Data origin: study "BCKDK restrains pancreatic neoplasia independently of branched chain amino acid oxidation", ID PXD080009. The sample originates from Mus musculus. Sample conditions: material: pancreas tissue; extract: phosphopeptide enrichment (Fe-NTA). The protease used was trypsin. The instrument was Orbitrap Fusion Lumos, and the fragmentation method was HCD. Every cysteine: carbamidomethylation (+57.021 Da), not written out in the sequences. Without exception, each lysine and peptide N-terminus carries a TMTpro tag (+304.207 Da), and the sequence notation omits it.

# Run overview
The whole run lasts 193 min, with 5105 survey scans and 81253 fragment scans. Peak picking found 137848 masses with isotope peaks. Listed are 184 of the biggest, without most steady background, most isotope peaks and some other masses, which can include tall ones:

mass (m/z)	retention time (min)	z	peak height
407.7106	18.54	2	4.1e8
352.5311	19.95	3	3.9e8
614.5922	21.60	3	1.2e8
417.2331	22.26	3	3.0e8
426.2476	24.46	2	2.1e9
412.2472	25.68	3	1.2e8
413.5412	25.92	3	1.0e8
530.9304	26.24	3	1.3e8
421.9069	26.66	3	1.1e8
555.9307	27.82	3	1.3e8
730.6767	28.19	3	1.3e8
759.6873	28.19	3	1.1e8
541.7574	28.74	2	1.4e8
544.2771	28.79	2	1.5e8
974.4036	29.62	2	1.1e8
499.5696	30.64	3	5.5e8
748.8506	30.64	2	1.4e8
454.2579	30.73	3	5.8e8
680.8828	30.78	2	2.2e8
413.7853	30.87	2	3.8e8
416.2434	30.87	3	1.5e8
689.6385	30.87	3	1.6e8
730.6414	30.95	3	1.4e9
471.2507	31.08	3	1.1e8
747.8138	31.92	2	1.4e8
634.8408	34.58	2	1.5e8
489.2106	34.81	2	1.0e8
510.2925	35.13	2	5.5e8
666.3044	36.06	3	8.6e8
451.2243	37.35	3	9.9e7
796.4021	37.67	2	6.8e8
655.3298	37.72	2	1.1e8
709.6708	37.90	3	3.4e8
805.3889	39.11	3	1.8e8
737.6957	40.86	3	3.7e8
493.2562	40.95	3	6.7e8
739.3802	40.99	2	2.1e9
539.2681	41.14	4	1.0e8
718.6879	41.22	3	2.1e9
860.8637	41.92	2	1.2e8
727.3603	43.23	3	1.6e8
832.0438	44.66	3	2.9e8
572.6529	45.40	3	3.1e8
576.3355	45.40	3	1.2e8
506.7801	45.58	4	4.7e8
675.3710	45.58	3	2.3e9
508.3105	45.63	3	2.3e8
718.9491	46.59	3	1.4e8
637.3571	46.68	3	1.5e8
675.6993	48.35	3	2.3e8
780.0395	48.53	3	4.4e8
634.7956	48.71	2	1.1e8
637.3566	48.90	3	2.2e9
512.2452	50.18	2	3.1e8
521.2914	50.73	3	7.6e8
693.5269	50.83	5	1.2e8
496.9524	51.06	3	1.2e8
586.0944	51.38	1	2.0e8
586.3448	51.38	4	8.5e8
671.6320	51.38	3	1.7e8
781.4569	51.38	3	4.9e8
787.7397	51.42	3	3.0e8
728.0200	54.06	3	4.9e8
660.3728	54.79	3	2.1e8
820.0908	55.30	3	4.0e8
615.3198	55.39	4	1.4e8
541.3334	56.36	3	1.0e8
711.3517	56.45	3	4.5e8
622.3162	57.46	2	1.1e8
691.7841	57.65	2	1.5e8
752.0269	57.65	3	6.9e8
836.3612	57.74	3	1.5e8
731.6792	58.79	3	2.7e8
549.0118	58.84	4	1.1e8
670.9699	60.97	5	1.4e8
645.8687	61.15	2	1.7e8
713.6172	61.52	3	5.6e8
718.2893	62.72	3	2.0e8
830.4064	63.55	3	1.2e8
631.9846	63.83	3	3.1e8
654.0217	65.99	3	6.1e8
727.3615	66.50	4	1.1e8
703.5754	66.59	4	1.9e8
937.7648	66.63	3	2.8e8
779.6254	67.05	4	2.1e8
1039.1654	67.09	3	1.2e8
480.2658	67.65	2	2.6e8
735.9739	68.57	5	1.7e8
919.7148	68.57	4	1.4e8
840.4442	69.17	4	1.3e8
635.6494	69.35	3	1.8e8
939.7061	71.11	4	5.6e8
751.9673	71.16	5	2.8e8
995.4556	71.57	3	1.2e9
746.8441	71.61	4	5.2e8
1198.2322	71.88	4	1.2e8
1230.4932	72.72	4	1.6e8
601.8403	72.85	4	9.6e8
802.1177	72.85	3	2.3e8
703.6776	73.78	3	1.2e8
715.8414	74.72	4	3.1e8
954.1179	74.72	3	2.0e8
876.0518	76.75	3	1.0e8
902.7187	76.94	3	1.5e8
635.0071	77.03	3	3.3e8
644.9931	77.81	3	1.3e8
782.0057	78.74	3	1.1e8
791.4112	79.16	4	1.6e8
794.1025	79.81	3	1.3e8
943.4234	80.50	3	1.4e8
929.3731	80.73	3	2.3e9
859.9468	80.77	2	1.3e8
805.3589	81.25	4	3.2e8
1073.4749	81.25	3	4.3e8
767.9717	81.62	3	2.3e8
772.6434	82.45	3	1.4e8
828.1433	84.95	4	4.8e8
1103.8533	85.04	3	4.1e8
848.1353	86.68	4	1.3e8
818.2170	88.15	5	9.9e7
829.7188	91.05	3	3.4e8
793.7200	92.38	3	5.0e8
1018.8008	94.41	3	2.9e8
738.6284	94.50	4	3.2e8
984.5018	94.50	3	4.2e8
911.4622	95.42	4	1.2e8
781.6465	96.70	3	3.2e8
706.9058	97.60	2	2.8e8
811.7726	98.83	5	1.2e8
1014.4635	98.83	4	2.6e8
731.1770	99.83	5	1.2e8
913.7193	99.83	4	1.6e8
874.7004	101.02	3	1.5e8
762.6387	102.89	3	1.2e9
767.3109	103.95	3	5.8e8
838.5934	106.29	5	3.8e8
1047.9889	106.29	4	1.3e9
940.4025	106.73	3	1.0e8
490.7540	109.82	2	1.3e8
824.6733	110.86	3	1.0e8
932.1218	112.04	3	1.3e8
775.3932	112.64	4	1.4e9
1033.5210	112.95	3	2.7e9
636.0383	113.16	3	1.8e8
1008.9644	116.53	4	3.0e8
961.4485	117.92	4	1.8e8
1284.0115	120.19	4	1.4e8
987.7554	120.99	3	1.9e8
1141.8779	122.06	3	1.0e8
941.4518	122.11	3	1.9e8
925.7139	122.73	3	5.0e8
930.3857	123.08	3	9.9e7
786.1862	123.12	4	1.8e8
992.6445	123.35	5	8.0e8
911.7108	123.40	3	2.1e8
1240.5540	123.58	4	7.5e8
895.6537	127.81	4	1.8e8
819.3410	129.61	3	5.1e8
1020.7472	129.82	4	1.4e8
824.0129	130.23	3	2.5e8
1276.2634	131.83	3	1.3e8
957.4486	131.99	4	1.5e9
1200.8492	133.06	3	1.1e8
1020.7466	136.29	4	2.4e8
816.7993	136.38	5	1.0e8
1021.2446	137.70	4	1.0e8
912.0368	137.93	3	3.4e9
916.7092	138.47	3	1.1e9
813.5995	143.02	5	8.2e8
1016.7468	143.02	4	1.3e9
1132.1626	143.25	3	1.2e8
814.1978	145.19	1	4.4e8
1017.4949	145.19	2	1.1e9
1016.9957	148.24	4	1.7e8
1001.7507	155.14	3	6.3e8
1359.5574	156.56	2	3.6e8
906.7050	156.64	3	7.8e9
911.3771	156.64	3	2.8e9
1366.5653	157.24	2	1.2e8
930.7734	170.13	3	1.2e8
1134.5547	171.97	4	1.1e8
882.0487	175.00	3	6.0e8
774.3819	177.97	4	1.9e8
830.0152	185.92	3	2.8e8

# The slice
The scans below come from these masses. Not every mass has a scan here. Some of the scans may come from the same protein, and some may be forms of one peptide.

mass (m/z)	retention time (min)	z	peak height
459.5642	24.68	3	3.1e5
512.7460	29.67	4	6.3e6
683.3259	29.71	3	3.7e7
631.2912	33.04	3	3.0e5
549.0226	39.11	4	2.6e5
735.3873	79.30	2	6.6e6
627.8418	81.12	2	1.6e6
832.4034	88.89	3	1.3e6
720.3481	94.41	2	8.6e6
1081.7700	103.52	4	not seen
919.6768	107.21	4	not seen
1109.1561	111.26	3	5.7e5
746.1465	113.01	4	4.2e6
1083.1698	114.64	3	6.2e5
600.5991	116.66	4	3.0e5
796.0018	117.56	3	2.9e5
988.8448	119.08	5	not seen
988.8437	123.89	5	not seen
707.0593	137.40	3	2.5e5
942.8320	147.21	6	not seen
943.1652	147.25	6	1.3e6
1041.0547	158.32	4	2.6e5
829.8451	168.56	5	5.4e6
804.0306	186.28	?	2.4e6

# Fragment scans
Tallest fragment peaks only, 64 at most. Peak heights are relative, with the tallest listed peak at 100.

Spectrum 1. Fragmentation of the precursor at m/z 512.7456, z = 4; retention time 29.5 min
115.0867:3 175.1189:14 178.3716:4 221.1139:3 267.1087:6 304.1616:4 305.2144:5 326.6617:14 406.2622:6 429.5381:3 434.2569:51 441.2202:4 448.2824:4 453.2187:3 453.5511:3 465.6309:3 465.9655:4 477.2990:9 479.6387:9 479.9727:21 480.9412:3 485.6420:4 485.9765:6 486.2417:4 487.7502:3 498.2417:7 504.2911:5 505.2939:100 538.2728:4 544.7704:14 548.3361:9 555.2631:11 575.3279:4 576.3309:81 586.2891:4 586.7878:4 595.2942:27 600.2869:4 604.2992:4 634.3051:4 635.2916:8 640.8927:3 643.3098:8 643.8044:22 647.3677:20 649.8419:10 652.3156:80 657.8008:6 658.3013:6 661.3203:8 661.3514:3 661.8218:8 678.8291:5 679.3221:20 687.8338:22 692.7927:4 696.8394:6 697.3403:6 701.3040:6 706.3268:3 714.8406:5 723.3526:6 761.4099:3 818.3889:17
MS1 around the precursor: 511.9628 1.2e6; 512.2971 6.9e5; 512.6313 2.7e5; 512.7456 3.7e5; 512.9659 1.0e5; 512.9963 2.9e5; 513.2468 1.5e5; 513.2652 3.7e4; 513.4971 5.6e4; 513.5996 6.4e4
Marked peaks: 175.1189 = y1 +R, 304.1616 = y2 +E, 441.2202 = y3 +H, 221.1139 = y3^2, 498.2417 = y4 +G, 555.2631 = y5 +G, 652.3156 = y6 +P, 326.6617 = y6^2, 701.3040 = y12^2, 434.2569 = b1 +E, 505.2939 = b2 +A, 576.3309 = b3 +A, 647.3677 = b4 +A, 761.4099 = b5 +N, 634.3051 = y6-H2O, 635.2916 = y6-NH3, 818.3889 = y8-H3PO4, 487.7502 = y9-H3PO4^2, 544.7704 = y10-H3PO4^2, 595.2942 = y11-H3PO4^2, 692.7927 = y12-NH3^2, 687.8338 = y13-H3PO4^2, 723.3526 = y14-H3PO4^2, 649.8419 = b10-H3PO4^2, 406.2622 = a1, 477.2990 = a2, 548.3361 = a3, 267.1087 = internal-HE, 486.2417 = internal-NTNR, 305.2144 = cleaved tag
Potential peptides:
  EAAANTNRPS(+79.97)PGGHER (confidence 0.99)

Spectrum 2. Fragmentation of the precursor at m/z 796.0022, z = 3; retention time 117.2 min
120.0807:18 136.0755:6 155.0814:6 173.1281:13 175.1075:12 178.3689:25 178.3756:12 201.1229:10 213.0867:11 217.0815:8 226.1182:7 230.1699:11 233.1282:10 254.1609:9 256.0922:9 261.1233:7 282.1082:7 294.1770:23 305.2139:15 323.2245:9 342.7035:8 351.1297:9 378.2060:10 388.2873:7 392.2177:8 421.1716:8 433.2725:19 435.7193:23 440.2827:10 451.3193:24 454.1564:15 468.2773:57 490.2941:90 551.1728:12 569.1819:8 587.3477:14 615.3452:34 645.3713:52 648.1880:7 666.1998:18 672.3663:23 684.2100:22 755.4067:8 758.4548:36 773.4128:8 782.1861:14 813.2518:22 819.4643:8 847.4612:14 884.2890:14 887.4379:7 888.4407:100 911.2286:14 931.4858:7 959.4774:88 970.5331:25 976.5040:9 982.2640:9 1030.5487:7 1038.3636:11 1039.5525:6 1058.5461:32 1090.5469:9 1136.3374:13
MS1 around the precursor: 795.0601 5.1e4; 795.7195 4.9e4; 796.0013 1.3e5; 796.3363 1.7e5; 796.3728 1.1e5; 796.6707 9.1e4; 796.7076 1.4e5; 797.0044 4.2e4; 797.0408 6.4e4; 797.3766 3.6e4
Marked peaks: 175.1075 = y2 +VG, 468.2773 = b1 +Y, 615.3452 = b2 +F, 672.3663 = b3 +G, 773.4128 = b4 +T, 888.4407 = b5 +D, 959.4774 = b6 +A, 1058.5461 = b7 +V, 755.4067 = b4-H2O, 440.2827 = a1, 587.3477 = a2, 931.4858 = a6, 1030.5487 = a7, 421.1716 = internal-FGTD, 120.0807 = imm. F, 136.0755 = imm. Y, 305.2139 = cleaved tag
Potential peptides:
  YFGTDAVPDGS(+79.97)DDDEAATVG (confidence 0.70)
  YFGTDAVPDGSDDDEAAT(+79.97)VG (confidence 0.20)
These differ only in where the modification sits.

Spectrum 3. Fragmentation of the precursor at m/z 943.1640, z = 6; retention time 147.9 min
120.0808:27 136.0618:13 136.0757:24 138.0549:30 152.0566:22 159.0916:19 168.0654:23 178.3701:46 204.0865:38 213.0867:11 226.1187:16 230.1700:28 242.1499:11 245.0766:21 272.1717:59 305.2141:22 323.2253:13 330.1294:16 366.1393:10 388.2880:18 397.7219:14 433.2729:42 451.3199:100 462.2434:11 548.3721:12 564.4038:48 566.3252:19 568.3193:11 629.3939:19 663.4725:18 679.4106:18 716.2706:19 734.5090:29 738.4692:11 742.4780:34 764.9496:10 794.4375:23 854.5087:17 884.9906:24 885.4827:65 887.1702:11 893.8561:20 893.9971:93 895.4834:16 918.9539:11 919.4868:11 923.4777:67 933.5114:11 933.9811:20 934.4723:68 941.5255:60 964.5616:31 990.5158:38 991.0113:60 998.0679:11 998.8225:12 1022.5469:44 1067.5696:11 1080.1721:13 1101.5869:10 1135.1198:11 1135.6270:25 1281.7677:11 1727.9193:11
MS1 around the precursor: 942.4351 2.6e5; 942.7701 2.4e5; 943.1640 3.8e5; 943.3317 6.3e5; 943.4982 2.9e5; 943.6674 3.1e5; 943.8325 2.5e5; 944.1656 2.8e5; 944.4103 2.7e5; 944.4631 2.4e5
Marked peaks: 451.3199 = y1 +K, 564.4038 = y2 +I, 738.4692 = y4 +SS, 964.5616 = y6 +PE, 887.1702 = y16^3, 566.3252 = b2 +FN, 679.4106 = b3 +I, 794.4375 = b4 +D, 923.4777 = b5 +E, 1022.5469 = b6 +V, 1135.6270 = b7 +L, 998.8225 = b20^3, 895.4834 = a5, 226.1187 = internal-GPA, 330.1294 = internal-EAE, 120.0808 = imm. F, 159.0916 = imm. W, 305.2141 = cleaved tag
Potential peptides:
  FNIDEVLQEWEAEHGKDETN(+0.98)GPANQKPVKS(+79.97)PESSIK picked at isotope +1 (confidence 0.65)
  FNIDEVLQEWEAEHGKDETNGPAN(+0.98)QKPVKS(+79.97)PESSIK picked at isotope +1 (confidence 0.15)
  anything else (confidence 0.20)

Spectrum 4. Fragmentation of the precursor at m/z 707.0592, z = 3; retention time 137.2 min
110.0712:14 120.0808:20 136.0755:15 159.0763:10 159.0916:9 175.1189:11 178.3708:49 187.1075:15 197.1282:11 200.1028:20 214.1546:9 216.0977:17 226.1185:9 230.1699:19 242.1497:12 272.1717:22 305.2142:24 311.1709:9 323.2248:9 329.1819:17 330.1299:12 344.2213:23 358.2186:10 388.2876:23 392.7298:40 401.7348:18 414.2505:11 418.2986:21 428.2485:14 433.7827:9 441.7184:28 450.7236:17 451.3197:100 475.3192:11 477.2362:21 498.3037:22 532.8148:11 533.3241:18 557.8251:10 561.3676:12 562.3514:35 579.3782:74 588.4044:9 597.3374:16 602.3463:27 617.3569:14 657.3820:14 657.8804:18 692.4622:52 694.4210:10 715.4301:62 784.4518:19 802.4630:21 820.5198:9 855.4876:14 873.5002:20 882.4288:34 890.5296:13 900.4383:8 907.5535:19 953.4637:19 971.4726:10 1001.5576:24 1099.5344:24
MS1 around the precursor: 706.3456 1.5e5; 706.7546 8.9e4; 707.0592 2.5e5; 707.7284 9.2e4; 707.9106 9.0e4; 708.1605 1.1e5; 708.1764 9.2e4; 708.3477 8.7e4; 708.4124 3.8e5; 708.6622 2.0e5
Marked peaks: 451.3197 = y1 +K, 579.3782 = y2 +Q, 692.4622 = y3 +L, 820.5198 = y4 +Q, 907.5535 = y5 +S, 418.2986 = b1 +I, 533.3241 = b2 +D, 900.4383 = b5 +S(+79.97)LS, 971.4726 = b6 +A, 1099.5344 = b7 +Q, 561.3676 = y2-H2O, 562.3514 = y2-NH3, 890.5296 = y5-NH3, 602.3463 = b3-H3PO4, 715.4301 = b4-H3PO4, 802.4630 = b5-H3PO4, 882.4288 = b5-H2O, 873.5002 = b6-H3PO4, 953.4637 = b6-H2O, 1001.5576 = b7-H3PO4, 159.0763 = internal-SA, 200.1028 = internal-AQ, 214.1546 = internal-QL-CO, 216.0977 = internal-SQ, 242.1497 = internal-QL, 311.1709 = internal-QLS-H2O, 329.1819 = internal-QLS, 305.2142 = cleaved tag
Potential peptides:
  IDS(+79.97)LSAQLSQLQK (confidence 0.99)

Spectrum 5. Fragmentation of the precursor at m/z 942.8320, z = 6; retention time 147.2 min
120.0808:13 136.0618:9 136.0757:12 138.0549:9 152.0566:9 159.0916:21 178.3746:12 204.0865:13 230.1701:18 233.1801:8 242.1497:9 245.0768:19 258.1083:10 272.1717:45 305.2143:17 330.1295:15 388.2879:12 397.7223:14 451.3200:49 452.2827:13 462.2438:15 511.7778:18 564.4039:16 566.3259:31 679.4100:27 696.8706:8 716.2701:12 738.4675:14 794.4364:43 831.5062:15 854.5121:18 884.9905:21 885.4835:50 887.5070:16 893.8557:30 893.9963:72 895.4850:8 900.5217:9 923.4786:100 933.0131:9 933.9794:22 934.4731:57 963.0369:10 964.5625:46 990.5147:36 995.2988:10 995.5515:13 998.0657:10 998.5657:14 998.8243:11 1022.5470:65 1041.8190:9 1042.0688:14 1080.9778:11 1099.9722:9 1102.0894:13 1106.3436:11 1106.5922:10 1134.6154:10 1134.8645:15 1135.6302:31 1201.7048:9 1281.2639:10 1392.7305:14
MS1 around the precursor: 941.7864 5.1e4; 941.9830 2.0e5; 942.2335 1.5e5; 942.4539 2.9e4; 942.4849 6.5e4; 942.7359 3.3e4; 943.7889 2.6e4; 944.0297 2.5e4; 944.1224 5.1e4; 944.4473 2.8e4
Marked peaks: 451.3200 = y1 +K, 564.4039 = y2 +I, 738.4675 = y4 +SS, 964.5625 = y6 +PE, 452.2827 = b1 +F, 566.3259 = b2 +N, 679.4100 = b3 +I, 794.4364 = b4 +D, 923.4786 = b5 +E, 1022.5470 = b6 +V, 1135.6302 = b7 +L, 1392.7305 = b9 +QE, 831.5062 = y10-H3PO4^2, 1281.2639 = y16-H3PO4^2, 895.4850 = a5, 330.1295 = internal-EAE, 120.0808 = imm. F, 159.0916 = imm. W, 305.2143 = cleaved tag
Potential peptides:
  FNIDEVLQEWEAEHGKDETNGPANQKPVKS(+79.97)PESSIK (confidence 0.90)

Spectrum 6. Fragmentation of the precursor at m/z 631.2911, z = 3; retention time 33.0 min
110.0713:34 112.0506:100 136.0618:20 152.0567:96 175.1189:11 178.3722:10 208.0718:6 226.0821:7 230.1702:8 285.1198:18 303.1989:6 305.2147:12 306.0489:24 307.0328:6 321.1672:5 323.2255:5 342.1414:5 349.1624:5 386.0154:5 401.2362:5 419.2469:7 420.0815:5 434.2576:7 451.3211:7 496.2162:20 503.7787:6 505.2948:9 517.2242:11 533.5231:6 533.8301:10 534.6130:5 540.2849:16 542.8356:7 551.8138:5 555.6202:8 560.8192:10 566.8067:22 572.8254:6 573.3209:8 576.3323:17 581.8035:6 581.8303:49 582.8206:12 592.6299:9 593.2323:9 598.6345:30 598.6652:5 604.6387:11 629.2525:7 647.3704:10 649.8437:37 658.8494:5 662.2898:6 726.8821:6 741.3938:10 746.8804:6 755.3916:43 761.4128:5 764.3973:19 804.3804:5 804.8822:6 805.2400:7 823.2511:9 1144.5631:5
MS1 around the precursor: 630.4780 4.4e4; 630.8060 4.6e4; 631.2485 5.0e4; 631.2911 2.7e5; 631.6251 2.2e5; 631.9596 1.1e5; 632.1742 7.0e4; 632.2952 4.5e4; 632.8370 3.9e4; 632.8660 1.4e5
Against scan 1, this peptide measures about 156.10 Da lighter. Recurring here: scan 1's b1, b2, b3, b4 and b5. Moved by the same mass: scan 1's y3 to 285.1198 (y2 here), y4 to 342.1414 (y3 here), y6 to 496.2162 (y5 here).
Marked peaks: 285.1198 = y2 +HE, 342.1414 = y3 +G, 496.2162 = y5 +PG, 434.2576 = b1 +E, 505.2948 = b2 +A, 576.3323 = b3 +A, 647.3704 = b4 +A, 761.4128 = b5 +N, 566.8067 = b8^2 +TNR, 804.3804 = b13^2, 662.2898 = y7-H3PO4, 649.8437 = b10-H3PO4^2, 726.8821 = b12-H3PO4^2, 755.3916 = b13-H3PO4^2, 598.6345 = p-H3PO4^3, 349.1624 = internal-PGGH, 110.0713 = imm. H, 305.2147 = cleaved tag, 804.8822 = b13^2 isotope
Potential peptides:
  EAAANTNRPS(+79.97)PGGHE (confidence 0.99)

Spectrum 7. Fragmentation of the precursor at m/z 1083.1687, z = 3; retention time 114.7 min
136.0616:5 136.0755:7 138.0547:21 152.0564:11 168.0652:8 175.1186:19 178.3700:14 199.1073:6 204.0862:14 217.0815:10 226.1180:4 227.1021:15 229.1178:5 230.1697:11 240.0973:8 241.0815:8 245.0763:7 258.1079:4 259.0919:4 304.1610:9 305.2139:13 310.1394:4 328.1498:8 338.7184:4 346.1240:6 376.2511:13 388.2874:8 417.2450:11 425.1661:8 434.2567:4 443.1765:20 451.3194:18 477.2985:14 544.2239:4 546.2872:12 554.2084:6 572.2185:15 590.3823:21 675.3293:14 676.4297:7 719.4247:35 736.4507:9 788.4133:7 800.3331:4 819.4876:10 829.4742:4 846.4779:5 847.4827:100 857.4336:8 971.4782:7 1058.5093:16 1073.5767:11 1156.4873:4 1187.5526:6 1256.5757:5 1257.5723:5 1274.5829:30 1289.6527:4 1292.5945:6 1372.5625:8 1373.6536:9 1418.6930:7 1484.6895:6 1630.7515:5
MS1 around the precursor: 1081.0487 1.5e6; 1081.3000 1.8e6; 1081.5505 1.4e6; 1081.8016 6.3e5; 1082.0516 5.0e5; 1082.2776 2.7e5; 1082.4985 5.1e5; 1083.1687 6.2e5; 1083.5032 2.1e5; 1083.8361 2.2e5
Marked peaks: 175.1186 = y1 +R, 304.1610 = y2 +E, 417.2450 = y3 +L, 546.2872 = y4 +E, 675.3293 = y5 +E, 788.4133 = y6 +I, 1156.4873 = y9 +SNS(+79.97), 1372.5625 = y11 +SE, 376.2511 = b1 +A, 477.2985 = b2 +T, 590.3823 = b3 +L, 719.4247 = b4 +E, 847.4827 = b5 +Q, 1073.5767 = b7 +PE, 1289.6527 = b9 +TD, 1418.6930 = b10 +E, 857.4336 = y7-H3PO4, 971.4782 = y8-H3PO4, 1058.5093 = y9-H3PO4, 1187.5526 = y10-H3PO4, 1274.5829 = y11-H3PO4, 1373.6536 = y12-H3PO4, 1630.7515 = y14-H3PO4, 829.4742 = b5-H2O, 819.4876 = a5, 199.1073 = internal-PE-CO, 217.0815 = internal-TD, 226.1180 = internal-QP, 227.1021 = internal-PE, 229.1178 = internal-EV, 240.0973 = internal-EQ-H2O, 241.0815 = internal-EE-H2O, 245.0763 = internal-DE, 258.1079 = internal-EQ, 259.0919 = internal-EE, 310.1394 = internal-PET-H2O, 328.1498 = internal-PET, 346.1240 = internal-ETD, 443.1765 = internal-PETD, 572.2185 = internal-PETDE, 305.2139 = cleaved tag
Potential peptides:
  ATLEQPETDEVEQVSESNS(+79.97)IEELER picked at isotope +2 (confidence 0.98)

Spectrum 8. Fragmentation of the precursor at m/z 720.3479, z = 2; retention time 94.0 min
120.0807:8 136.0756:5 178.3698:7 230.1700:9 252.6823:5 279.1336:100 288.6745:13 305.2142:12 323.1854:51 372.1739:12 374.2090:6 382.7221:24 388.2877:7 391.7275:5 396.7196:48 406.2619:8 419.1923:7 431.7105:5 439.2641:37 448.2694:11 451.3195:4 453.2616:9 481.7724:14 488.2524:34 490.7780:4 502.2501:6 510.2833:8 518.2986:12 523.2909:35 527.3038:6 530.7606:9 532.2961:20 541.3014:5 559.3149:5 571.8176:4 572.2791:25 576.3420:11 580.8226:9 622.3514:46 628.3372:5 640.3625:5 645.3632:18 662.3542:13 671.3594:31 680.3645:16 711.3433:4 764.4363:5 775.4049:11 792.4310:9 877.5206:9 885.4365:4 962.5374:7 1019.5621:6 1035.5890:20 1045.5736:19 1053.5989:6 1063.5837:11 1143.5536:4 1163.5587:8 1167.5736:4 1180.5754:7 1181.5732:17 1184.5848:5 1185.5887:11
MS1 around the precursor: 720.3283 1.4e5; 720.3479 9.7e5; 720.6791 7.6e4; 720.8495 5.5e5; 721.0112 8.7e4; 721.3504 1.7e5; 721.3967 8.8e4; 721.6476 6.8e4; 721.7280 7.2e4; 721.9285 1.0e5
Marked peaks: 279.1336 = y2 +PY, 576.3420 = b2 +RD, 502.2501 = b5^2 +S(+79.97)FI, 530.7606 = b6^2 +G, 419.1923 = y4-H2O, 559.3149 = b2-NH3, 645.3632 = b3-H3PO4, 792.4310 = b4-H3PO4, 396.7196 = b4-H3PO4^2, 453.2616 = b5-H3PO4^2, 962.5374 = b6-H3PO4, 481.7724 = b6-H3PO4^2, 1063.5837 = b7-H3PO4, 1143.5536 = b7-H2O, 532.2961 = b7-H3PO4^2, 572.2791 = b7-H2O^2, 580.8226 = b8-H3PO4^2, 671.3594 = p-H3PO4^2, 711.3433 = p-H2O^2, 120.0807 = imm. F, 136.0756 = imm. Y, 305.2142 = cleaved tag
Potential peptides:
  RDS(+79.97)FIGTPY (confidence 0.99)

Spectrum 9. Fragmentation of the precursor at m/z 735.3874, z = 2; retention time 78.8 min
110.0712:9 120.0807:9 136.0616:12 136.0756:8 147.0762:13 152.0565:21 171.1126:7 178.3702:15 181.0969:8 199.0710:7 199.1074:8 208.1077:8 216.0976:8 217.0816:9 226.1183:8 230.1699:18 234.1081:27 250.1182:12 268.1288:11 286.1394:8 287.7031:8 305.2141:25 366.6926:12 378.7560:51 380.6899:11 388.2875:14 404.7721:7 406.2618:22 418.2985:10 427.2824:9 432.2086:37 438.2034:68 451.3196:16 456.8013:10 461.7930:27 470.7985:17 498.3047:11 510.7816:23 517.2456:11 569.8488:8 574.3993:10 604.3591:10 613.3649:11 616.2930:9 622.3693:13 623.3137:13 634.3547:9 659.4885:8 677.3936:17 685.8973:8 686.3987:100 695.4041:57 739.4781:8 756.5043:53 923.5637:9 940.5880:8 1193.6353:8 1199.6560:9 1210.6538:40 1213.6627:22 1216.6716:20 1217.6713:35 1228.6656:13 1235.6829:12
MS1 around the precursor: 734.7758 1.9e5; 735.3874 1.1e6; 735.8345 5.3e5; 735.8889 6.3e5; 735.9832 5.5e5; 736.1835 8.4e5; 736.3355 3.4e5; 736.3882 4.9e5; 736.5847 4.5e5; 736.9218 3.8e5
Marked peaks: 147.0762 = y1 +Q, 234.1081 = y2 +S, 432.2086 = y4 +PT, 616.2930 = y6 +PS, 418.2985 = b1 +L, 574.3993 = b2 +R, 216.0976 = y2-H2O, 217.0816 = y2-NH3, 756.5043 = b4-H3PO4, 427.2824 = b5-H3PO4^2, 940.5880 = b6-H3PO4, 470.7985 = b6-H3PO4^2, 510.7816 = b6-H2O^2, 569.8488 = b8-H3PO4^2, 613.3649 = b9-H3PO4^2, 659.4885 = a3, 686.3987 = p-H3PO4^2, 268.1288 = internal-SPT-H2O, 286.1394 = internal-SPT, 305.2141 = cleaved tag
Potential peptides:
  LRLS(+79.97)PSPTSQ (confidence 0.99)

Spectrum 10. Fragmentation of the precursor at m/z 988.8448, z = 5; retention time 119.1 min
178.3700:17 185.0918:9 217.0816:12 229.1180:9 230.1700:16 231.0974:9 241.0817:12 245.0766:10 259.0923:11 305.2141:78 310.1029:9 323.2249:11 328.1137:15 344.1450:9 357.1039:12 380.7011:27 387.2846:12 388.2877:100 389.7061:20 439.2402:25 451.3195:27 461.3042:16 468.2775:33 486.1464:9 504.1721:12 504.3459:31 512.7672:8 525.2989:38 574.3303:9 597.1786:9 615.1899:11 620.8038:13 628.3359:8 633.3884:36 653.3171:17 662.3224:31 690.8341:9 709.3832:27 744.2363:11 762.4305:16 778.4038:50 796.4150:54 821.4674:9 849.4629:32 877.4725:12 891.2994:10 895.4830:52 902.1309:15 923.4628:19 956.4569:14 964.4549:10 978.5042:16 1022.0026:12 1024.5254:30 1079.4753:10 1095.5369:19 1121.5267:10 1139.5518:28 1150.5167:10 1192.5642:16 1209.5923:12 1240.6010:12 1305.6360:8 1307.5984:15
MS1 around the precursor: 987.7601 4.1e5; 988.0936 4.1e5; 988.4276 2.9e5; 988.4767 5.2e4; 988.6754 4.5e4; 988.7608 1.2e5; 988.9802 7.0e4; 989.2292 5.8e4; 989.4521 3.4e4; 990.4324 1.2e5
Marked peaks: 1192.5642 = b17^2, 305.2141 = cleaved tag
Potential peptides:
  M(+15.99)VTALGTHWHPEHFCCVSCGEPFGEEGFHEREGRPYCR picked at isotope +1 (confidence 0.55)
  NVRCTCNGGVCPGSNDPCVEKPCPEDM(+15.99)QCVGYEASRR (confidence 0.15)
  anything else (confidence 0.30)
More than one peptide fits the precursor and some of the fragments.

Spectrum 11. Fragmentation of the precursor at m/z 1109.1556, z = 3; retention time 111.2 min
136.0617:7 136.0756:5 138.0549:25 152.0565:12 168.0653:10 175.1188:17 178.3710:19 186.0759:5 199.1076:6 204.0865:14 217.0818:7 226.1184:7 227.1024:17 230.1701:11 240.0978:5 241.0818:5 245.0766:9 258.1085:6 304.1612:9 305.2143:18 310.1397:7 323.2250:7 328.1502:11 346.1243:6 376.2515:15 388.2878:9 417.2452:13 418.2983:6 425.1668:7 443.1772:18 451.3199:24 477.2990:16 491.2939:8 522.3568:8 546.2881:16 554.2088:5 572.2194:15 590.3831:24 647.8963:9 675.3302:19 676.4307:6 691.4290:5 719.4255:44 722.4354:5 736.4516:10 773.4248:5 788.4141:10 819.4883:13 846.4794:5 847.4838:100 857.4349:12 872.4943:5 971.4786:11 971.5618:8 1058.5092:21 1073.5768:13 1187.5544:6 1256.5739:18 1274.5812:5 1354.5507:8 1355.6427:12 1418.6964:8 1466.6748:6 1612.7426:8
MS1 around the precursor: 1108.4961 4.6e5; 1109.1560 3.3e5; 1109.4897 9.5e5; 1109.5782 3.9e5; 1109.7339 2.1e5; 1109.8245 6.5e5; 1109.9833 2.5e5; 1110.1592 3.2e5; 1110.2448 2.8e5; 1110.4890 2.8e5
Marked peaks: 175.1188 = y1 +R, 304.1612 = y2 +E, 417.2452 = y3 +L, 546.2881 = y4 +E, 675.3302 = y5 +E, 788.4141 = y6 +I, 376.2515 = b1 +A, 477.2990 = b2 +T, 590.3831 = b3 +L, 719.4255 = b4 +E, 847.4838 = b5 +Q, 1073.5768 = b7 +PE, 1418.6964 = b10 +TDE, 857.4349 = y7-H3PO4, 971.4786 = y8-H3PO4, 1058.5092 = y9-H3PO4, 1187.5544 = y10-H3PO4, 1354.5507 = y11-H3PO4, 691.4290 = a4, 819.4883 = a5, 199.1076 = internal-PE-CO, 217.0818 = internal-TD, 226.1184 = internal-QP, 227.1024 = internal-PE, 240.0978 = internal-EQ-H2O, 245.0766 = internal-DE, 258.1085 = internal-EQ, 310.1397 = internal-PET-H2O, 328.1502 = internal-PET, 346.1243 = internal-ETD, 443.1772 = internal-PETD, 572.2194 = internal-PETDE, 305.2143 = cleaved tag
Potential peptides:
  ATLEQPETDEVEQVS(+79.97)ESNS(+79.97)IEELER (confidence 0.95)

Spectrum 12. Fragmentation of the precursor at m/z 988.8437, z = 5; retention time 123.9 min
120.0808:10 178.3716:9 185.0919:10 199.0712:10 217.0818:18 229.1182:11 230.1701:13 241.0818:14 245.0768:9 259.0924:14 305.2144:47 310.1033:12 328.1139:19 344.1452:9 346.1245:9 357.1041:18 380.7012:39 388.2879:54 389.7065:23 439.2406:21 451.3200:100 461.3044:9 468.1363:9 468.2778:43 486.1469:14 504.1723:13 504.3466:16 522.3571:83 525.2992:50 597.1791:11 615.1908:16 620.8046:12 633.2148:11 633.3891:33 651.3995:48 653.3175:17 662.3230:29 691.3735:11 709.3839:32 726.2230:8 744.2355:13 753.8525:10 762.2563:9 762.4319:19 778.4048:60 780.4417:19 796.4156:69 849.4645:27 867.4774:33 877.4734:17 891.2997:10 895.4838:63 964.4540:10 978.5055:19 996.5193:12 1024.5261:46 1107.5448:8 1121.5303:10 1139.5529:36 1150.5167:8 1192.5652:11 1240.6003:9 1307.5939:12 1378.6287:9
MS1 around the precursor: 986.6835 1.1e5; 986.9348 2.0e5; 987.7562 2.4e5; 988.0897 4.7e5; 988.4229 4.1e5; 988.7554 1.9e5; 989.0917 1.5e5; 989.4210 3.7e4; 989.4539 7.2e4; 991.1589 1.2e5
Marked peaks: 753.8525 = y11^2, 1192.5652 = b17^2, 120.0808 = imm. F, 305.2144 = cleaved tag
Potential peptides:
  M(+15.99)VTALGTHWHPEHFCCVSCGEPFGEEGFHEREGRPYCR picked at isotope +1 (confidence 0.60)
  anything else (confidence 0.40)

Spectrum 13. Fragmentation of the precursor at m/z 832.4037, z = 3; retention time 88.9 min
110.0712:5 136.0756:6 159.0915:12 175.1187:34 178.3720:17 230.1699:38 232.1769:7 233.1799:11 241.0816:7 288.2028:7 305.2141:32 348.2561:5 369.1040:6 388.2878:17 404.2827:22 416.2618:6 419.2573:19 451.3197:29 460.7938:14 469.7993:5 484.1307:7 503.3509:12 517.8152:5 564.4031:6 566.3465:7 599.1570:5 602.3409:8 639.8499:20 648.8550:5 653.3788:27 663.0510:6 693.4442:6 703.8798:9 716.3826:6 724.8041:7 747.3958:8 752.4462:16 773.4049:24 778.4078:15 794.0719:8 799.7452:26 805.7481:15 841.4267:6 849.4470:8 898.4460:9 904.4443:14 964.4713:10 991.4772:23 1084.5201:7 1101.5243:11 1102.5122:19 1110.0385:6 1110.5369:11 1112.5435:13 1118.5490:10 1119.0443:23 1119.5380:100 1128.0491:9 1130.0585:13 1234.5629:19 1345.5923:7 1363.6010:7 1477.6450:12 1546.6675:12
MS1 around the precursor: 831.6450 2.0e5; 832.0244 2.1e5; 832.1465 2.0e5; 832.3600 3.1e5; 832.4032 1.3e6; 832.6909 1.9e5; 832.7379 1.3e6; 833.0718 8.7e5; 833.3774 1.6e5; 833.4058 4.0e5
Marked peaks: 175.1187 = y1 +R, 288.2028 = y2 +I, 416.2618 = y3 +Q, 602.3409 = y4 +W, 716.3826 = y5 +N, 773.4049 = y6 +G, 904.4443 = y7 +M, 991.4772 = y8 +S, 1119.5380 = y9 +Q, 1234.5629 = y10 +D, 1363.6010 = y11 +E, 1477.6450 = y12 +N, 419.2573 = b1 +N, 1101.5243 = y9-H2O, 1102.5122 = y9-NH3, 1345.5923 = y11-H2O, 1546.6675 = y13-H3PO4, 460.7938 = b3-H3PO4^2, 517.8152 = b4-H3PO4^2, 639.8499 = b6-H3PO4^2, 703.8798 = b7-H3PO4^2, 747.3958 = b8-H3PO4^2, 841.4267 = b10-H3PO4^2, 898.4460 = b11-H3PO4^2, 799.7452 = p-H3PO4^3, 159.0915 = imm. W, 305.2141 = cleaved tag
Potential peptides:
  NKS(+79.97)NEDQSMGNWQIR (confidence 0.99)

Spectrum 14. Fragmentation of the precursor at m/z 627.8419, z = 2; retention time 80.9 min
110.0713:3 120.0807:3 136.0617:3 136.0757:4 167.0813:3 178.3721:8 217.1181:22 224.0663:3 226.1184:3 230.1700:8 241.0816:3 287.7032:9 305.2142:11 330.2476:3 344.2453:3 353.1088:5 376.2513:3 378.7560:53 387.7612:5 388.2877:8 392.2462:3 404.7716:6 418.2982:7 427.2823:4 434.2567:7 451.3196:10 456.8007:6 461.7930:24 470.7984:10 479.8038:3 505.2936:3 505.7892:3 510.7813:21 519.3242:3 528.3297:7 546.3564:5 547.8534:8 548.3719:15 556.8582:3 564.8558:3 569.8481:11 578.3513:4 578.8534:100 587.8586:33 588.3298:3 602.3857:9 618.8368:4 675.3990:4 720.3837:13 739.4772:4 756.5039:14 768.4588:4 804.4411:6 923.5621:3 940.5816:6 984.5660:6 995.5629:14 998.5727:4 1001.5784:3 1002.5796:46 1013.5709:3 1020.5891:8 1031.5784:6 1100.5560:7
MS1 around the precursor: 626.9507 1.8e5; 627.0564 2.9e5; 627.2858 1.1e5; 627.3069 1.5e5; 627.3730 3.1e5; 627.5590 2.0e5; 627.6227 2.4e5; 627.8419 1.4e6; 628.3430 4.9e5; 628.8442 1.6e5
Marked peaks: 217.1181 = y2 +PT, 418.2982 = b1 +L, 756.5039 = b4-H3PO4, 378.7560 = b4-H3PO4^2, 427.2823 = b5-H3PO4^2, 940.5816 = b6-H3PO4, 470.7984 = b6-H3PO4^2, 510.7813 = b6-H2O^2, 519.3242 = b7-H3PO4^2, 578.8534 = p-H3PO4^2, 618.8368 = p-H2O^2, 305.2142 = cleaved tag
Potential peptides:
  LRLS(+79.97)PSPT (confidence 0.95)

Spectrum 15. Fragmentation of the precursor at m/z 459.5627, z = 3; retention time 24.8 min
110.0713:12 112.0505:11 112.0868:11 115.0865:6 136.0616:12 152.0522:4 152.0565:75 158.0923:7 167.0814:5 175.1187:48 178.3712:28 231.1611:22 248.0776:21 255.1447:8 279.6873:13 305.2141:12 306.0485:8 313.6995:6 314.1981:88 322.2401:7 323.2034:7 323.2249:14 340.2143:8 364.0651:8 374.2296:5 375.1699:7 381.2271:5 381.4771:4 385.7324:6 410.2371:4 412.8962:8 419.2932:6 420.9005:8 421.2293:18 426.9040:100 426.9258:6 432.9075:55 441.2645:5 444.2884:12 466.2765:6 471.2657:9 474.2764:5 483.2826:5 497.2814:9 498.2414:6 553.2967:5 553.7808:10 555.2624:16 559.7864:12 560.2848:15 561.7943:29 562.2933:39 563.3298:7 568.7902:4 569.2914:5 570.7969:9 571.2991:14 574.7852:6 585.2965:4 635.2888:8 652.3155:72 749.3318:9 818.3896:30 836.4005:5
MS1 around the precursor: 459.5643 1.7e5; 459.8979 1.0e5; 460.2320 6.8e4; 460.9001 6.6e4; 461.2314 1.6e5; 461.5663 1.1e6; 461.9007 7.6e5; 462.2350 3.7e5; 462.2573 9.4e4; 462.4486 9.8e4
Relative to scan 1, the neutral mass is about 671.29 Da lighter. Recurring here: that scan's y1, y4, y5 and y6.
Marked peaks: 175.1187 = y1 +R, 498.2414 = y4 +GHE, 555.2624 = y5 +G, 652.3155 = y6 +P, 231.1611 = b1^2 +R, 279.6873 = b2^2 +P, 158.0923 = y1-NH3, 635.2888 = y6-NH3, 818.3896 = y8-H3PO4, 314.1981 = b3-H3PO4^2, 426.9040 = p-H3PO4^3, 110.0713 = imm. H, 112.0868 = imm. R-NH3, 305.2141 = cleaved tag
Potential peptides:
  RPS(+79.97)PGGHER (confidence 0.99)

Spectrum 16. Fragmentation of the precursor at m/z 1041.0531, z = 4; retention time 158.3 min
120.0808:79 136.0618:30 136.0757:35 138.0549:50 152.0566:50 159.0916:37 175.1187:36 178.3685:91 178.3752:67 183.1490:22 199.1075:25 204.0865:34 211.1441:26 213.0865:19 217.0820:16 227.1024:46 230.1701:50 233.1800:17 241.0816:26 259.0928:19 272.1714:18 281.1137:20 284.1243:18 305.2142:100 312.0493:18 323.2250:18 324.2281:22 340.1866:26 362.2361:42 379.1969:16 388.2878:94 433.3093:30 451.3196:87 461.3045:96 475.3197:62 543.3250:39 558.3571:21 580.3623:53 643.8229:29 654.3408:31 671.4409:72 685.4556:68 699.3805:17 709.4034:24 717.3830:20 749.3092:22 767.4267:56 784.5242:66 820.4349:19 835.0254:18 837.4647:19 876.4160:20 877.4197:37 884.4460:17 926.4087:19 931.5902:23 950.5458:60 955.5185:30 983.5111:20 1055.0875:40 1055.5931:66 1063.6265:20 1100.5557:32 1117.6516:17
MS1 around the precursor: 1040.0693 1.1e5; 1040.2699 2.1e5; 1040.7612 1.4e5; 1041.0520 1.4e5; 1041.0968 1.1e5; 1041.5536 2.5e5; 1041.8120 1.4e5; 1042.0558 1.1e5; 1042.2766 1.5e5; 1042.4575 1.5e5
Marked peaks: 451.3196 = y1 +K, 580.3623 = y2 +E, 709.4034 = y3 +E, 837.4647 = y4 +Q, 950.5458 = y5 +L, 1063.6265 = y6 +I, 362.2361 = b1 +G, 461.3045 = b2 +V, 558.3571 = b3 +P, 671.4409 = b4 +I, 784.5242 = b5 +I, 931.5902 = b6 +F, 1117.6516 = b8 +AD, 1055.0875 = b14^2, 820.4349 = y4-NH3, 433.3093 = a2, 324.2281 = internal-PII, 379.1969 = internal-PPPS, 120.0808 = imm. F, 305.2142 = cleaved tag, 1055.5931 = b14^2 isotope
Potential peptides:
  GVPIIFADELDDSKPPPSSS(+79.97)M(+15.99)PLILQEEK (confidence 0.35)
  GVPIIFADELDDSKPPPS(+79.97)SSM(+15.99)PLILQEEK (confidence 0.30)
  GVPIIFADELDDSKPPPSS(+79.97)SM(+15.99)PLILQEEK (confidence 0.30)
These differ only in where the modification sits.

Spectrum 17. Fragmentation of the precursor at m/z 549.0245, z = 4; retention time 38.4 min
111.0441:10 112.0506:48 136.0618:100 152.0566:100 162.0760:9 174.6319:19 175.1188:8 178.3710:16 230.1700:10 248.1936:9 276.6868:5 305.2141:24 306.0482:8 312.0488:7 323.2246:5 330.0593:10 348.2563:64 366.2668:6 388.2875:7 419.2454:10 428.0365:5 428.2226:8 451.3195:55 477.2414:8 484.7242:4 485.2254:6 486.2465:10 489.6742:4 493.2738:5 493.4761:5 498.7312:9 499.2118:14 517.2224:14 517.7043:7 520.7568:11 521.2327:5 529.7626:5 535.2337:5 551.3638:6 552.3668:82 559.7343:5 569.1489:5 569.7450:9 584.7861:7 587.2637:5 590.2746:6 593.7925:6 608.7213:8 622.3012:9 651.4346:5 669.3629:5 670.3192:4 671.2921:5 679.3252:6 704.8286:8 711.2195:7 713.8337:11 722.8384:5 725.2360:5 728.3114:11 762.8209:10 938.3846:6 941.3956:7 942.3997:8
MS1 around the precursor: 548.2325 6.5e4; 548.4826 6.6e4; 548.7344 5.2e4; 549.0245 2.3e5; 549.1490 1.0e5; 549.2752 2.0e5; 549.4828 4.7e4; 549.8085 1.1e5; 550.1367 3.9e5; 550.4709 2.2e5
Marked peaks: 451.3195 = y1 +K, 552.3668 = y2 +T, 276.6868 = y2^2, 651.4346 = y3 +V, 941.3956 = b6, 535.2337 = b7^2 +Q, 671.2921 = b10^2 +SQG, 728.3114 = b12^2 +GG, 669.3629 = b4-H3PO4, 486.2465 = b7-H3PO4^2, 529.7626 = b8-H3PO4^2, 569.7450 = b8-H2O^2, 593.7925 = b9-H3PO4^2, 622.3012 = b10-H3PO4^2, 679.3252 = b12-H3PO4^2, 722.8384 = b13-H3PO4^2, 762.8209 = b13-H2O^2, 348.2563 = a1, 305.2141 = cleaved tag
Potential peptides:
  AS(+79.97)SHSSQSQGGGSVTK (confidence 0.40)
  ASS(+79.97)HSSQSQGGGSVTK (confidence 0.35)
  ASSHS(+79.97)SQSQGGGSVTK (confidence 0.15)
  ASSHSS(+79.97)QSQGGGSVTK (confidence 0.05)
These differ only in where the modification sits.

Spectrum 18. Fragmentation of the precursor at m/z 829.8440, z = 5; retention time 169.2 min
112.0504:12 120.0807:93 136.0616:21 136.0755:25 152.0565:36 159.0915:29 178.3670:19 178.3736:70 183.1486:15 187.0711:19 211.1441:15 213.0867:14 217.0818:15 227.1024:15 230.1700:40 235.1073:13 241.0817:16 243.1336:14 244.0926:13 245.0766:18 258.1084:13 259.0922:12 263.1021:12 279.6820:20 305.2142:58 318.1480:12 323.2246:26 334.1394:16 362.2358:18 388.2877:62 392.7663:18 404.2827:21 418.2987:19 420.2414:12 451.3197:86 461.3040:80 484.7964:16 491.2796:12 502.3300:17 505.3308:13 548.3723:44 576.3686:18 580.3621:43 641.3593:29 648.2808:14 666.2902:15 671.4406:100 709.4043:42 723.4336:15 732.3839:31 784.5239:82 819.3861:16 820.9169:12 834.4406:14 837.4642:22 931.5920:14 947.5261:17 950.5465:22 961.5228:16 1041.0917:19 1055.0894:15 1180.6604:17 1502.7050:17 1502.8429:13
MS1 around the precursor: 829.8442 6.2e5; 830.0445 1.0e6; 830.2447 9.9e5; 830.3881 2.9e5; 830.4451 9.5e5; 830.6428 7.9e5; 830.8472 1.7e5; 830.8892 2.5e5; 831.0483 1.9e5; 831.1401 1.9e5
Marked peaks: 451.3197 = y1 +K, 580.3621 = y2 +E, 709.4043 = y3 +E, 837.4642 = y4 +Q, 950.5465 = y5 +L, 362.2358 = b1 +G, 461.3040 = b2 +V, 671.4406 = b4 +PI, 784.5239 = b5 +I, 931.5920 = b6 +F, 1055.0894 = b14^2, 820.9169 = y11-H2O^2, 334.1394 = internal-FAD, 120.0807 = imm. F, 305.2142 = cleaved tag
Potential peptides:
  GVPIIFADELDDSKPPPSSS(+79.97)MPLILQEEK (confidence 0.30)
  GVPIIFADELDDSKPPPS(+79.97)SSMPLILQEEK (confidence 0.25)
  GVPIIFADELDDSKPPPSS(+79.97)SMPLILQEEK (confidence 0.25)
  anything else (confidence 0.20)
These differ only in where the modification sits.

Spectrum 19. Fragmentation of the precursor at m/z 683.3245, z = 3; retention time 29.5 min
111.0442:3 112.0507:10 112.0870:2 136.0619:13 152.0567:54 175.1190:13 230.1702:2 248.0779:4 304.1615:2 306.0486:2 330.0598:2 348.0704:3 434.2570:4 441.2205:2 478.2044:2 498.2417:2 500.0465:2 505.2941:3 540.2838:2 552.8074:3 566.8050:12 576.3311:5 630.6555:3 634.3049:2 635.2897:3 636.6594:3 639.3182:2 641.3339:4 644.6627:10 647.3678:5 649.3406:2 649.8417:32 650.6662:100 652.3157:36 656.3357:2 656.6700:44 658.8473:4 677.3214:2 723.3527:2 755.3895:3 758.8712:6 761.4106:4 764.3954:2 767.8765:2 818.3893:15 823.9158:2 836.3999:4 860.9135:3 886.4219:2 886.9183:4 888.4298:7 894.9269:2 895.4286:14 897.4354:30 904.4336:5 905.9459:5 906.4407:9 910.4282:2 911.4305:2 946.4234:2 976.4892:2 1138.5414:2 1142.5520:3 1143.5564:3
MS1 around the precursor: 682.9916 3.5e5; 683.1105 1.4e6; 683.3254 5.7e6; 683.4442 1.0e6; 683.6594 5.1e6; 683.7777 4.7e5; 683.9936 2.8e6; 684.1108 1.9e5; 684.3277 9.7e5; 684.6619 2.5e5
The same neutral mass as scan 1, in a different charge state and at about the same time. Recurring here: that scan's b3, b4, b5, y1, y2, y3, y4 and y6.
Marked peaks: 175.1190 = y1 +R, 304.1615 = y2 +E, 441.2205 = y3 +H, 498.2417 = y4 +G, 652.3157 = y6 +PG, 434.2570 = b1 +E, 505.2941 = b2 +A, 576.3311 = b3 +A, 647.3678 = b4 +A, 761.4106 = b5 +N, 566.8050 = b8^2 +TNR, 634.3049 = y6-H2O, 635.2897 = y6-NH3, 818.3893 = y8-H3PO4, 723.3527 = y14-H3PO4^2, 758.8712 = y15-H3PO4^2, 649.8417 = b10-H3PO4^2, 755.3895 = b13-H3PO4^2, 823.9158 = b14-H3PO4^2, 650.6662 = p-H3PO4^3, 677.3214 = p-H2O^3, 478.2044 = internal-PGGHE, 112.0870 = imm. R-NH3
Potential peptides:
  EAAANTNRPS(+79.97)PGGHER (confidence 0.99)

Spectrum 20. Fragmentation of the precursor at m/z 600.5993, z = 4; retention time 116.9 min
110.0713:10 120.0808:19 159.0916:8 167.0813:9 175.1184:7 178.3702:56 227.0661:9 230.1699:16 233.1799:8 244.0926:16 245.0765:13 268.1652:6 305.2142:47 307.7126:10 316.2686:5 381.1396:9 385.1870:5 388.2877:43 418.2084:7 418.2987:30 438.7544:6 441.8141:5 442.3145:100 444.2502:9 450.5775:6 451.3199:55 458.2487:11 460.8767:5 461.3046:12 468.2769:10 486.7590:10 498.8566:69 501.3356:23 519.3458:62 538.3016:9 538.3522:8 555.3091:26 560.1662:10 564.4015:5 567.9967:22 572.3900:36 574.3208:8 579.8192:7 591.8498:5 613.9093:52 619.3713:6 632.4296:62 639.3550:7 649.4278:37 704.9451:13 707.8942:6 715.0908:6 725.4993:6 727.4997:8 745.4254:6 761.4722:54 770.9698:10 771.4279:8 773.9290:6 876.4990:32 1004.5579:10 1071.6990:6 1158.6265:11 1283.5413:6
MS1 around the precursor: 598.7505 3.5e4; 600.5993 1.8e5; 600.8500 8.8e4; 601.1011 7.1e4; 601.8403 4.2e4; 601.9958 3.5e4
Marked peaks: 451.3199 = y1 +K, 442.3145 = y2^2 +K, 498.8566 = y3^2 +I, 572.3900 = y4^2 +F, 418.2987 = b1 +L, 519.3458 = b2 +T, 632.4296 = b3 +L, 761.4722 = b4 +E, 876.4990 = b5 +D, 1004.5579 = b6 +Q, 613.9093 = y5-H3PO4^2, 649.4278 = y6-H3PO4^2, 770.9698 = y8-H3PO4^2, 501.3356 = b2-H2O, 1158.6265 = b8-H3PO4, 227.0661 = internal-ED-H2O, 244.0926 = internal-DQ, 245.0765 = internal-ED, 120.0808 = imm. F, 305.2142 = cleaved tag
Potential peptides:
  LTLEDQAT(+79.97)FIKK (confidence 0.99)

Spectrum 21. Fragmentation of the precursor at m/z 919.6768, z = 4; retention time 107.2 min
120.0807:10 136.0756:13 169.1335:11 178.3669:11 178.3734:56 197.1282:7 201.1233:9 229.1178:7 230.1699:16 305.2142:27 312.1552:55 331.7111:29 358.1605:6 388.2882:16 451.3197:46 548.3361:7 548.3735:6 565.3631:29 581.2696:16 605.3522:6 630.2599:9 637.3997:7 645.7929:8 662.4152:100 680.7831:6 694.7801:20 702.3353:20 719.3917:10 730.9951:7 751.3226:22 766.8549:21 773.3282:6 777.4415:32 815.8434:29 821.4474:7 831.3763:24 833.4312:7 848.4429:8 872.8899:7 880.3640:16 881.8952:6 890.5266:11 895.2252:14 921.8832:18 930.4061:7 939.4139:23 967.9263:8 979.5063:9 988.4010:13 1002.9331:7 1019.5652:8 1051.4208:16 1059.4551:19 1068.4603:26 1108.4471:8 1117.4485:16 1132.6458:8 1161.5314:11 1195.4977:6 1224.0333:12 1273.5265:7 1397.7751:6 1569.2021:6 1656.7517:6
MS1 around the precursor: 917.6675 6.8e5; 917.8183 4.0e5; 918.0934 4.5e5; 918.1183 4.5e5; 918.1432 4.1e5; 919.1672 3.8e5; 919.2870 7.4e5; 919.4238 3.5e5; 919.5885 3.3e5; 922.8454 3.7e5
Marked peaks: 451.3197 = y1 +K, 565.3631 = y2 +N, 662.4152 = y3 +P, 331.7111 = y3^2, 777.4415 = y4 +D, 890.5266 = y5 +I, 1019.5652 = y6 +E, 1132.6458 = y7 +I, 848.4429 = b4, 630.2599 = b7^2 +S(+79.97)ED, 694.7801 = b8^2 +E, 751.3226 = b9^2 +L, 815.8434 = b10^2 +E, 880.3640 = b11^2 +E, 548.3361 = y2-NH3, 1161.5314 = b7-H3PO4, 581.2696 = b7-H3PO4^2, 645.7929 = b8-H3PO4^2, 702.3353 = b9-H3PO4^2, 766.8549 = b10-H3PO4^2, 831.3763 = b11-H3PO4^2, 881.8952 = b12-H3PO4^2, 921.8832 = b12-H2O^2, 1051.4208 = b15-NH3^2, 1108.4471 = b16-NH3^2, 169.1335 = internal-PV-CO, 197.1282 = internal-PV, 201.1233 = internal-DI-CO, 229.1178 = internal-DI, 312.1552 = internal-PVD, 358.1605 = internal-DEL, 305.2142 = cleaved tag
Potential peptides:
  EREES(+79.97)EDELEETNGSNPVDIEIDPNK (confidence 0.99)

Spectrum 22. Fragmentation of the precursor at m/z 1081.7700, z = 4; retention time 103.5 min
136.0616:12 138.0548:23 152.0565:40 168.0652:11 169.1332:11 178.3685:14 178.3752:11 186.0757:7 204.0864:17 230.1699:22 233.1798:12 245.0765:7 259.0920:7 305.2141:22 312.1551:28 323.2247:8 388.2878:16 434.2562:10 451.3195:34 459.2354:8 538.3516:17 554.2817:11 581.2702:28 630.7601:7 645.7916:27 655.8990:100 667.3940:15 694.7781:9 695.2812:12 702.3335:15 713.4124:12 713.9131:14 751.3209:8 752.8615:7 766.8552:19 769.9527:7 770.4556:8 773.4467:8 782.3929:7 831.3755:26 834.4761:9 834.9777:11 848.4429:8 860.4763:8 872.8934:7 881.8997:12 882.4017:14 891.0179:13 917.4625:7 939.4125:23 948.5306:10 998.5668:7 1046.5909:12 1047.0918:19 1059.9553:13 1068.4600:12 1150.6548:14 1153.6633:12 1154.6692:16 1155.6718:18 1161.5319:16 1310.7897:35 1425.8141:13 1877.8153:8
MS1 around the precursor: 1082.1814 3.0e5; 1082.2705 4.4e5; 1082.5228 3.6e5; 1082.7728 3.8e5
Against scan 21, this peptide measures about 648.37 Da heavier. The peaks in common include that scan's b4, b8^2, b9^2 and y1. Moved by the same mass, divided by the ion's charge: that scan's y3 to 1310.7897 (y6 here), y3^2 to 655.8990 (y6^2 here), y4 to 1425.8141 (y7 here).
Marked peaks: 451.3195 = y1 +K, 538.3516 = y2 +S, 667.3940 = y3 +E, 1310.7897 = y6 +PNK, 655.8990 = y6^2, 1425.8141 = y7 +D, 713.4124 = y7^2, 769.9527 = y8^2 +I, 834.4761 = y9^2 +E, 891.0179 = y10^2 +I, 948.5306 = y11^2 +D, 1046.5909 = y13^2 +PV, 434.2562 = b1 +E, 848.4429 = b4 +REE, 694.7781 = b8^2, 751.3209 = b9^2 +L, 917.4625 = b5-H3PO4, 459.2354 = b5-H3PO4^2, 1161.5319 = b7-H3PO4, 581.2702 = b7-H3PO4^2, 645.7916 = b8-H3PO4^2, 702.3335 = b9-H3PO4^2, 766.8552 = b10-H3PO4^2, 831.3755 = b11-H3PO4^2, 881.8997 = b12-H3PO4^2, 245.0765 = internal-ED, 259.0920 = internal-EE, 312.1551 = internal-PVD, 554.2817 = internal-PVDIE, 773.4467 = internal-PNKE, 860.4763 = internal-PNKES, 305.2141 = cleaved tag, 695.2812 = b8^2 isotope, 713.9131 = y7^2 isotope, 770.4556 = y8^2 isotope, 834.9777 = y9^2 isotope, 882.4017 = b12-H3PO4^2 isotope, 1047.0918 = y13^2 isotope
Potential peptides:
  EREES(+79.97)EDELEETNGSNPVDIEIDPNKESK (confidence 0.99)

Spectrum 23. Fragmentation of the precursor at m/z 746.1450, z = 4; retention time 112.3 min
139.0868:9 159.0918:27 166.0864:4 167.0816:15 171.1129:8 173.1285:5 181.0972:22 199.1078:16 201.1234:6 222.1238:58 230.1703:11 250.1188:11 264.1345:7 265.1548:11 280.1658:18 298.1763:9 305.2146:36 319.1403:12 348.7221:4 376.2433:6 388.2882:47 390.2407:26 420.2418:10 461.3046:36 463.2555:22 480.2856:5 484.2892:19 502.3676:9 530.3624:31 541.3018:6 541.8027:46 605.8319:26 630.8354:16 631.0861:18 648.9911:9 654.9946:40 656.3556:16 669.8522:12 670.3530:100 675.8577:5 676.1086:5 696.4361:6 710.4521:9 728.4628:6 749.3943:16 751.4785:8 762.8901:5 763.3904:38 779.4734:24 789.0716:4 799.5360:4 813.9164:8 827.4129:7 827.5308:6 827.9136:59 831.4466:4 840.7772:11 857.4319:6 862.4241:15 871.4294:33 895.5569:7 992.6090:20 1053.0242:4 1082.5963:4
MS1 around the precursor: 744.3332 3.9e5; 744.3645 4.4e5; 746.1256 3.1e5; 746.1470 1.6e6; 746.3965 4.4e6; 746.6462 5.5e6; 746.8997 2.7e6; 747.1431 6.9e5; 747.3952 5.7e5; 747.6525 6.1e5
Marked peaks: 779.4734 = b4, 1053.0242 = b15^2, 305.2146 = cleaved tag
Potential peptides:
  TLPYSY(+79.97)FLGIAMEPHQAARK (confidence 0.30)
  TLPYS(+79.97)YFLGIAMEPHQAARK (confidence 0.20)
  TLPY(+79.97)SYFLGIAMEPHQAARK (confidence 0.10)
  anything else (confidence 0.40)
These differ only in where the modification sits.

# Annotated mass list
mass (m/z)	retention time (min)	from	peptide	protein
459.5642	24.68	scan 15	RPS(+79.97)PGGHER	Nupr1
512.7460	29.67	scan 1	EAAANTNRPS(+79.97)PGGHER	Nupr1
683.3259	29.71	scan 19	EAAANTNRPS(+79.97)PGGHER	Nupr1
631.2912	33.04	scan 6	EAAANTNRPS(+79.97)PGGHE	Nupr1
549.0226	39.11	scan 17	AS(+79.97)SHSSQSQGGGSVTK (site uncertain)	Lmna
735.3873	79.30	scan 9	LRLS(+79.97)PSPTSQ	Lmna
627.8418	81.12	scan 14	LRLS(+79.97)PSPT	Lmna
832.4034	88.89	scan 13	NKS(+79.97)NEDQSMGNWQIR	Lmna
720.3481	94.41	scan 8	RDS(+79.97)FIGTPY	Slk (or a close relative)
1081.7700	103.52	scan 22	EREES(+79.97)EDELEETNGSNPVDIEIDPNKESK	Rcor1
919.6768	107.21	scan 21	EREES(+79.97)EDELEETNGSNPVDIEIDPNK	Rcor1
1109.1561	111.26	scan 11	ATLEQPETDEVEQVS(+79.97)ESNS(+79.97)IEELER	Slk
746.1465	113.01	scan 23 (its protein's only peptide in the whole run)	TLPYSY(+79.97)FLGIAMEPHQAARK (only a guess)	Ace3, if the peptide is right (rests on one peptide)
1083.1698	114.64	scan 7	ATLEQPETDEVEQVSESNS(+79.97)IEELER picked at isotope +2	Slk
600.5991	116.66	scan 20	LTLEDQAT(+79.97)FIKK	Dag1
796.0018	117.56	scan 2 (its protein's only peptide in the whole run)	YFGTDAVPDGS(+79.97)DDDEAATVG (site uncertain)	Uckl1 (rests on one peptide)
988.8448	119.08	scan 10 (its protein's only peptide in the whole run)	M(+15.99)VTALGTHWHPEHFCCVSCGEPFGEEGFHEREGRPYCR picked at isotope +1 (uncertain)	Tgfb1i1, if the peptide is right (rests on one peptide)
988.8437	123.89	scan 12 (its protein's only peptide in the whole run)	M(+15.99)VTALGTHWHPEHFCCVSCGEPFGEEGFHEREGRPYCR picked at isotope +1 (uncertain)	Tgfb1i1, if the peptide is right (rests on one peptide)
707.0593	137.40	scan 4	IDS(+79.97)LSAQLSQLQK	Lmna
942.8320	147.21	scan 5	FNIDEVLQEWEAEHGKDETNGPANQKPVKS(+79.97)PESSIK	Rcor1
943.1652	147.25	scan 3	FNIDEVLQEWEAEHGKDETN(+0.98)GPANQKPVKS(+79.97)PESSIK picked at isotope +1 (uncertain)	Rcor1, if the peptide is right
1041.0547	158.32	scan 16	GVPIIFADELDDSKPPPSSS(+79.97)M(+15.99)PLILQEEK (site uncertain)	Dag1
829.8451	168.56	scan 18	GVPIIFADELDDSKPPPSSS(+79.97)MPLILQEEK (site uncertain)	Dag1
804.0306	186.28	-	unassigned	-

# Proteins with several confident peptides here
- Scans 1, 6, 15 and 19: 3 peptides of Nuclear protein 1 (Nupr1, Q9WTK0). These scans cover residues 49-64 of its 80 residues.
- Scans 4, 9, 13, 14 and 17: 5 peptides of Prelamin-A/C (Lmna, P48678). These scans cover residues 299-311, 387-396, 402-417 and 456-470 of its 665 residues.
- Scans 5, 21 and 22: 3 peptides of REST corepressor 1 (Rcor1, Q8CFE3). These scans cover residues 250-278 and 425-460 of its 480 residues. Scan 3 may belong here too.
- Scans 7, 8 and 11: 2 peptides of STE20-like serine/threonine-protein kinase (Slk, O54988). These scans cover residues 187-195 and 629-653 of its 1233 residues. 1 of the peptides could also come from a close relative.
- Scans 16, 18 and 20: 2 peptides of Dystroglycan 1 (Dag1, Q62165). These scans cover residues 781-821 of its 893 residues.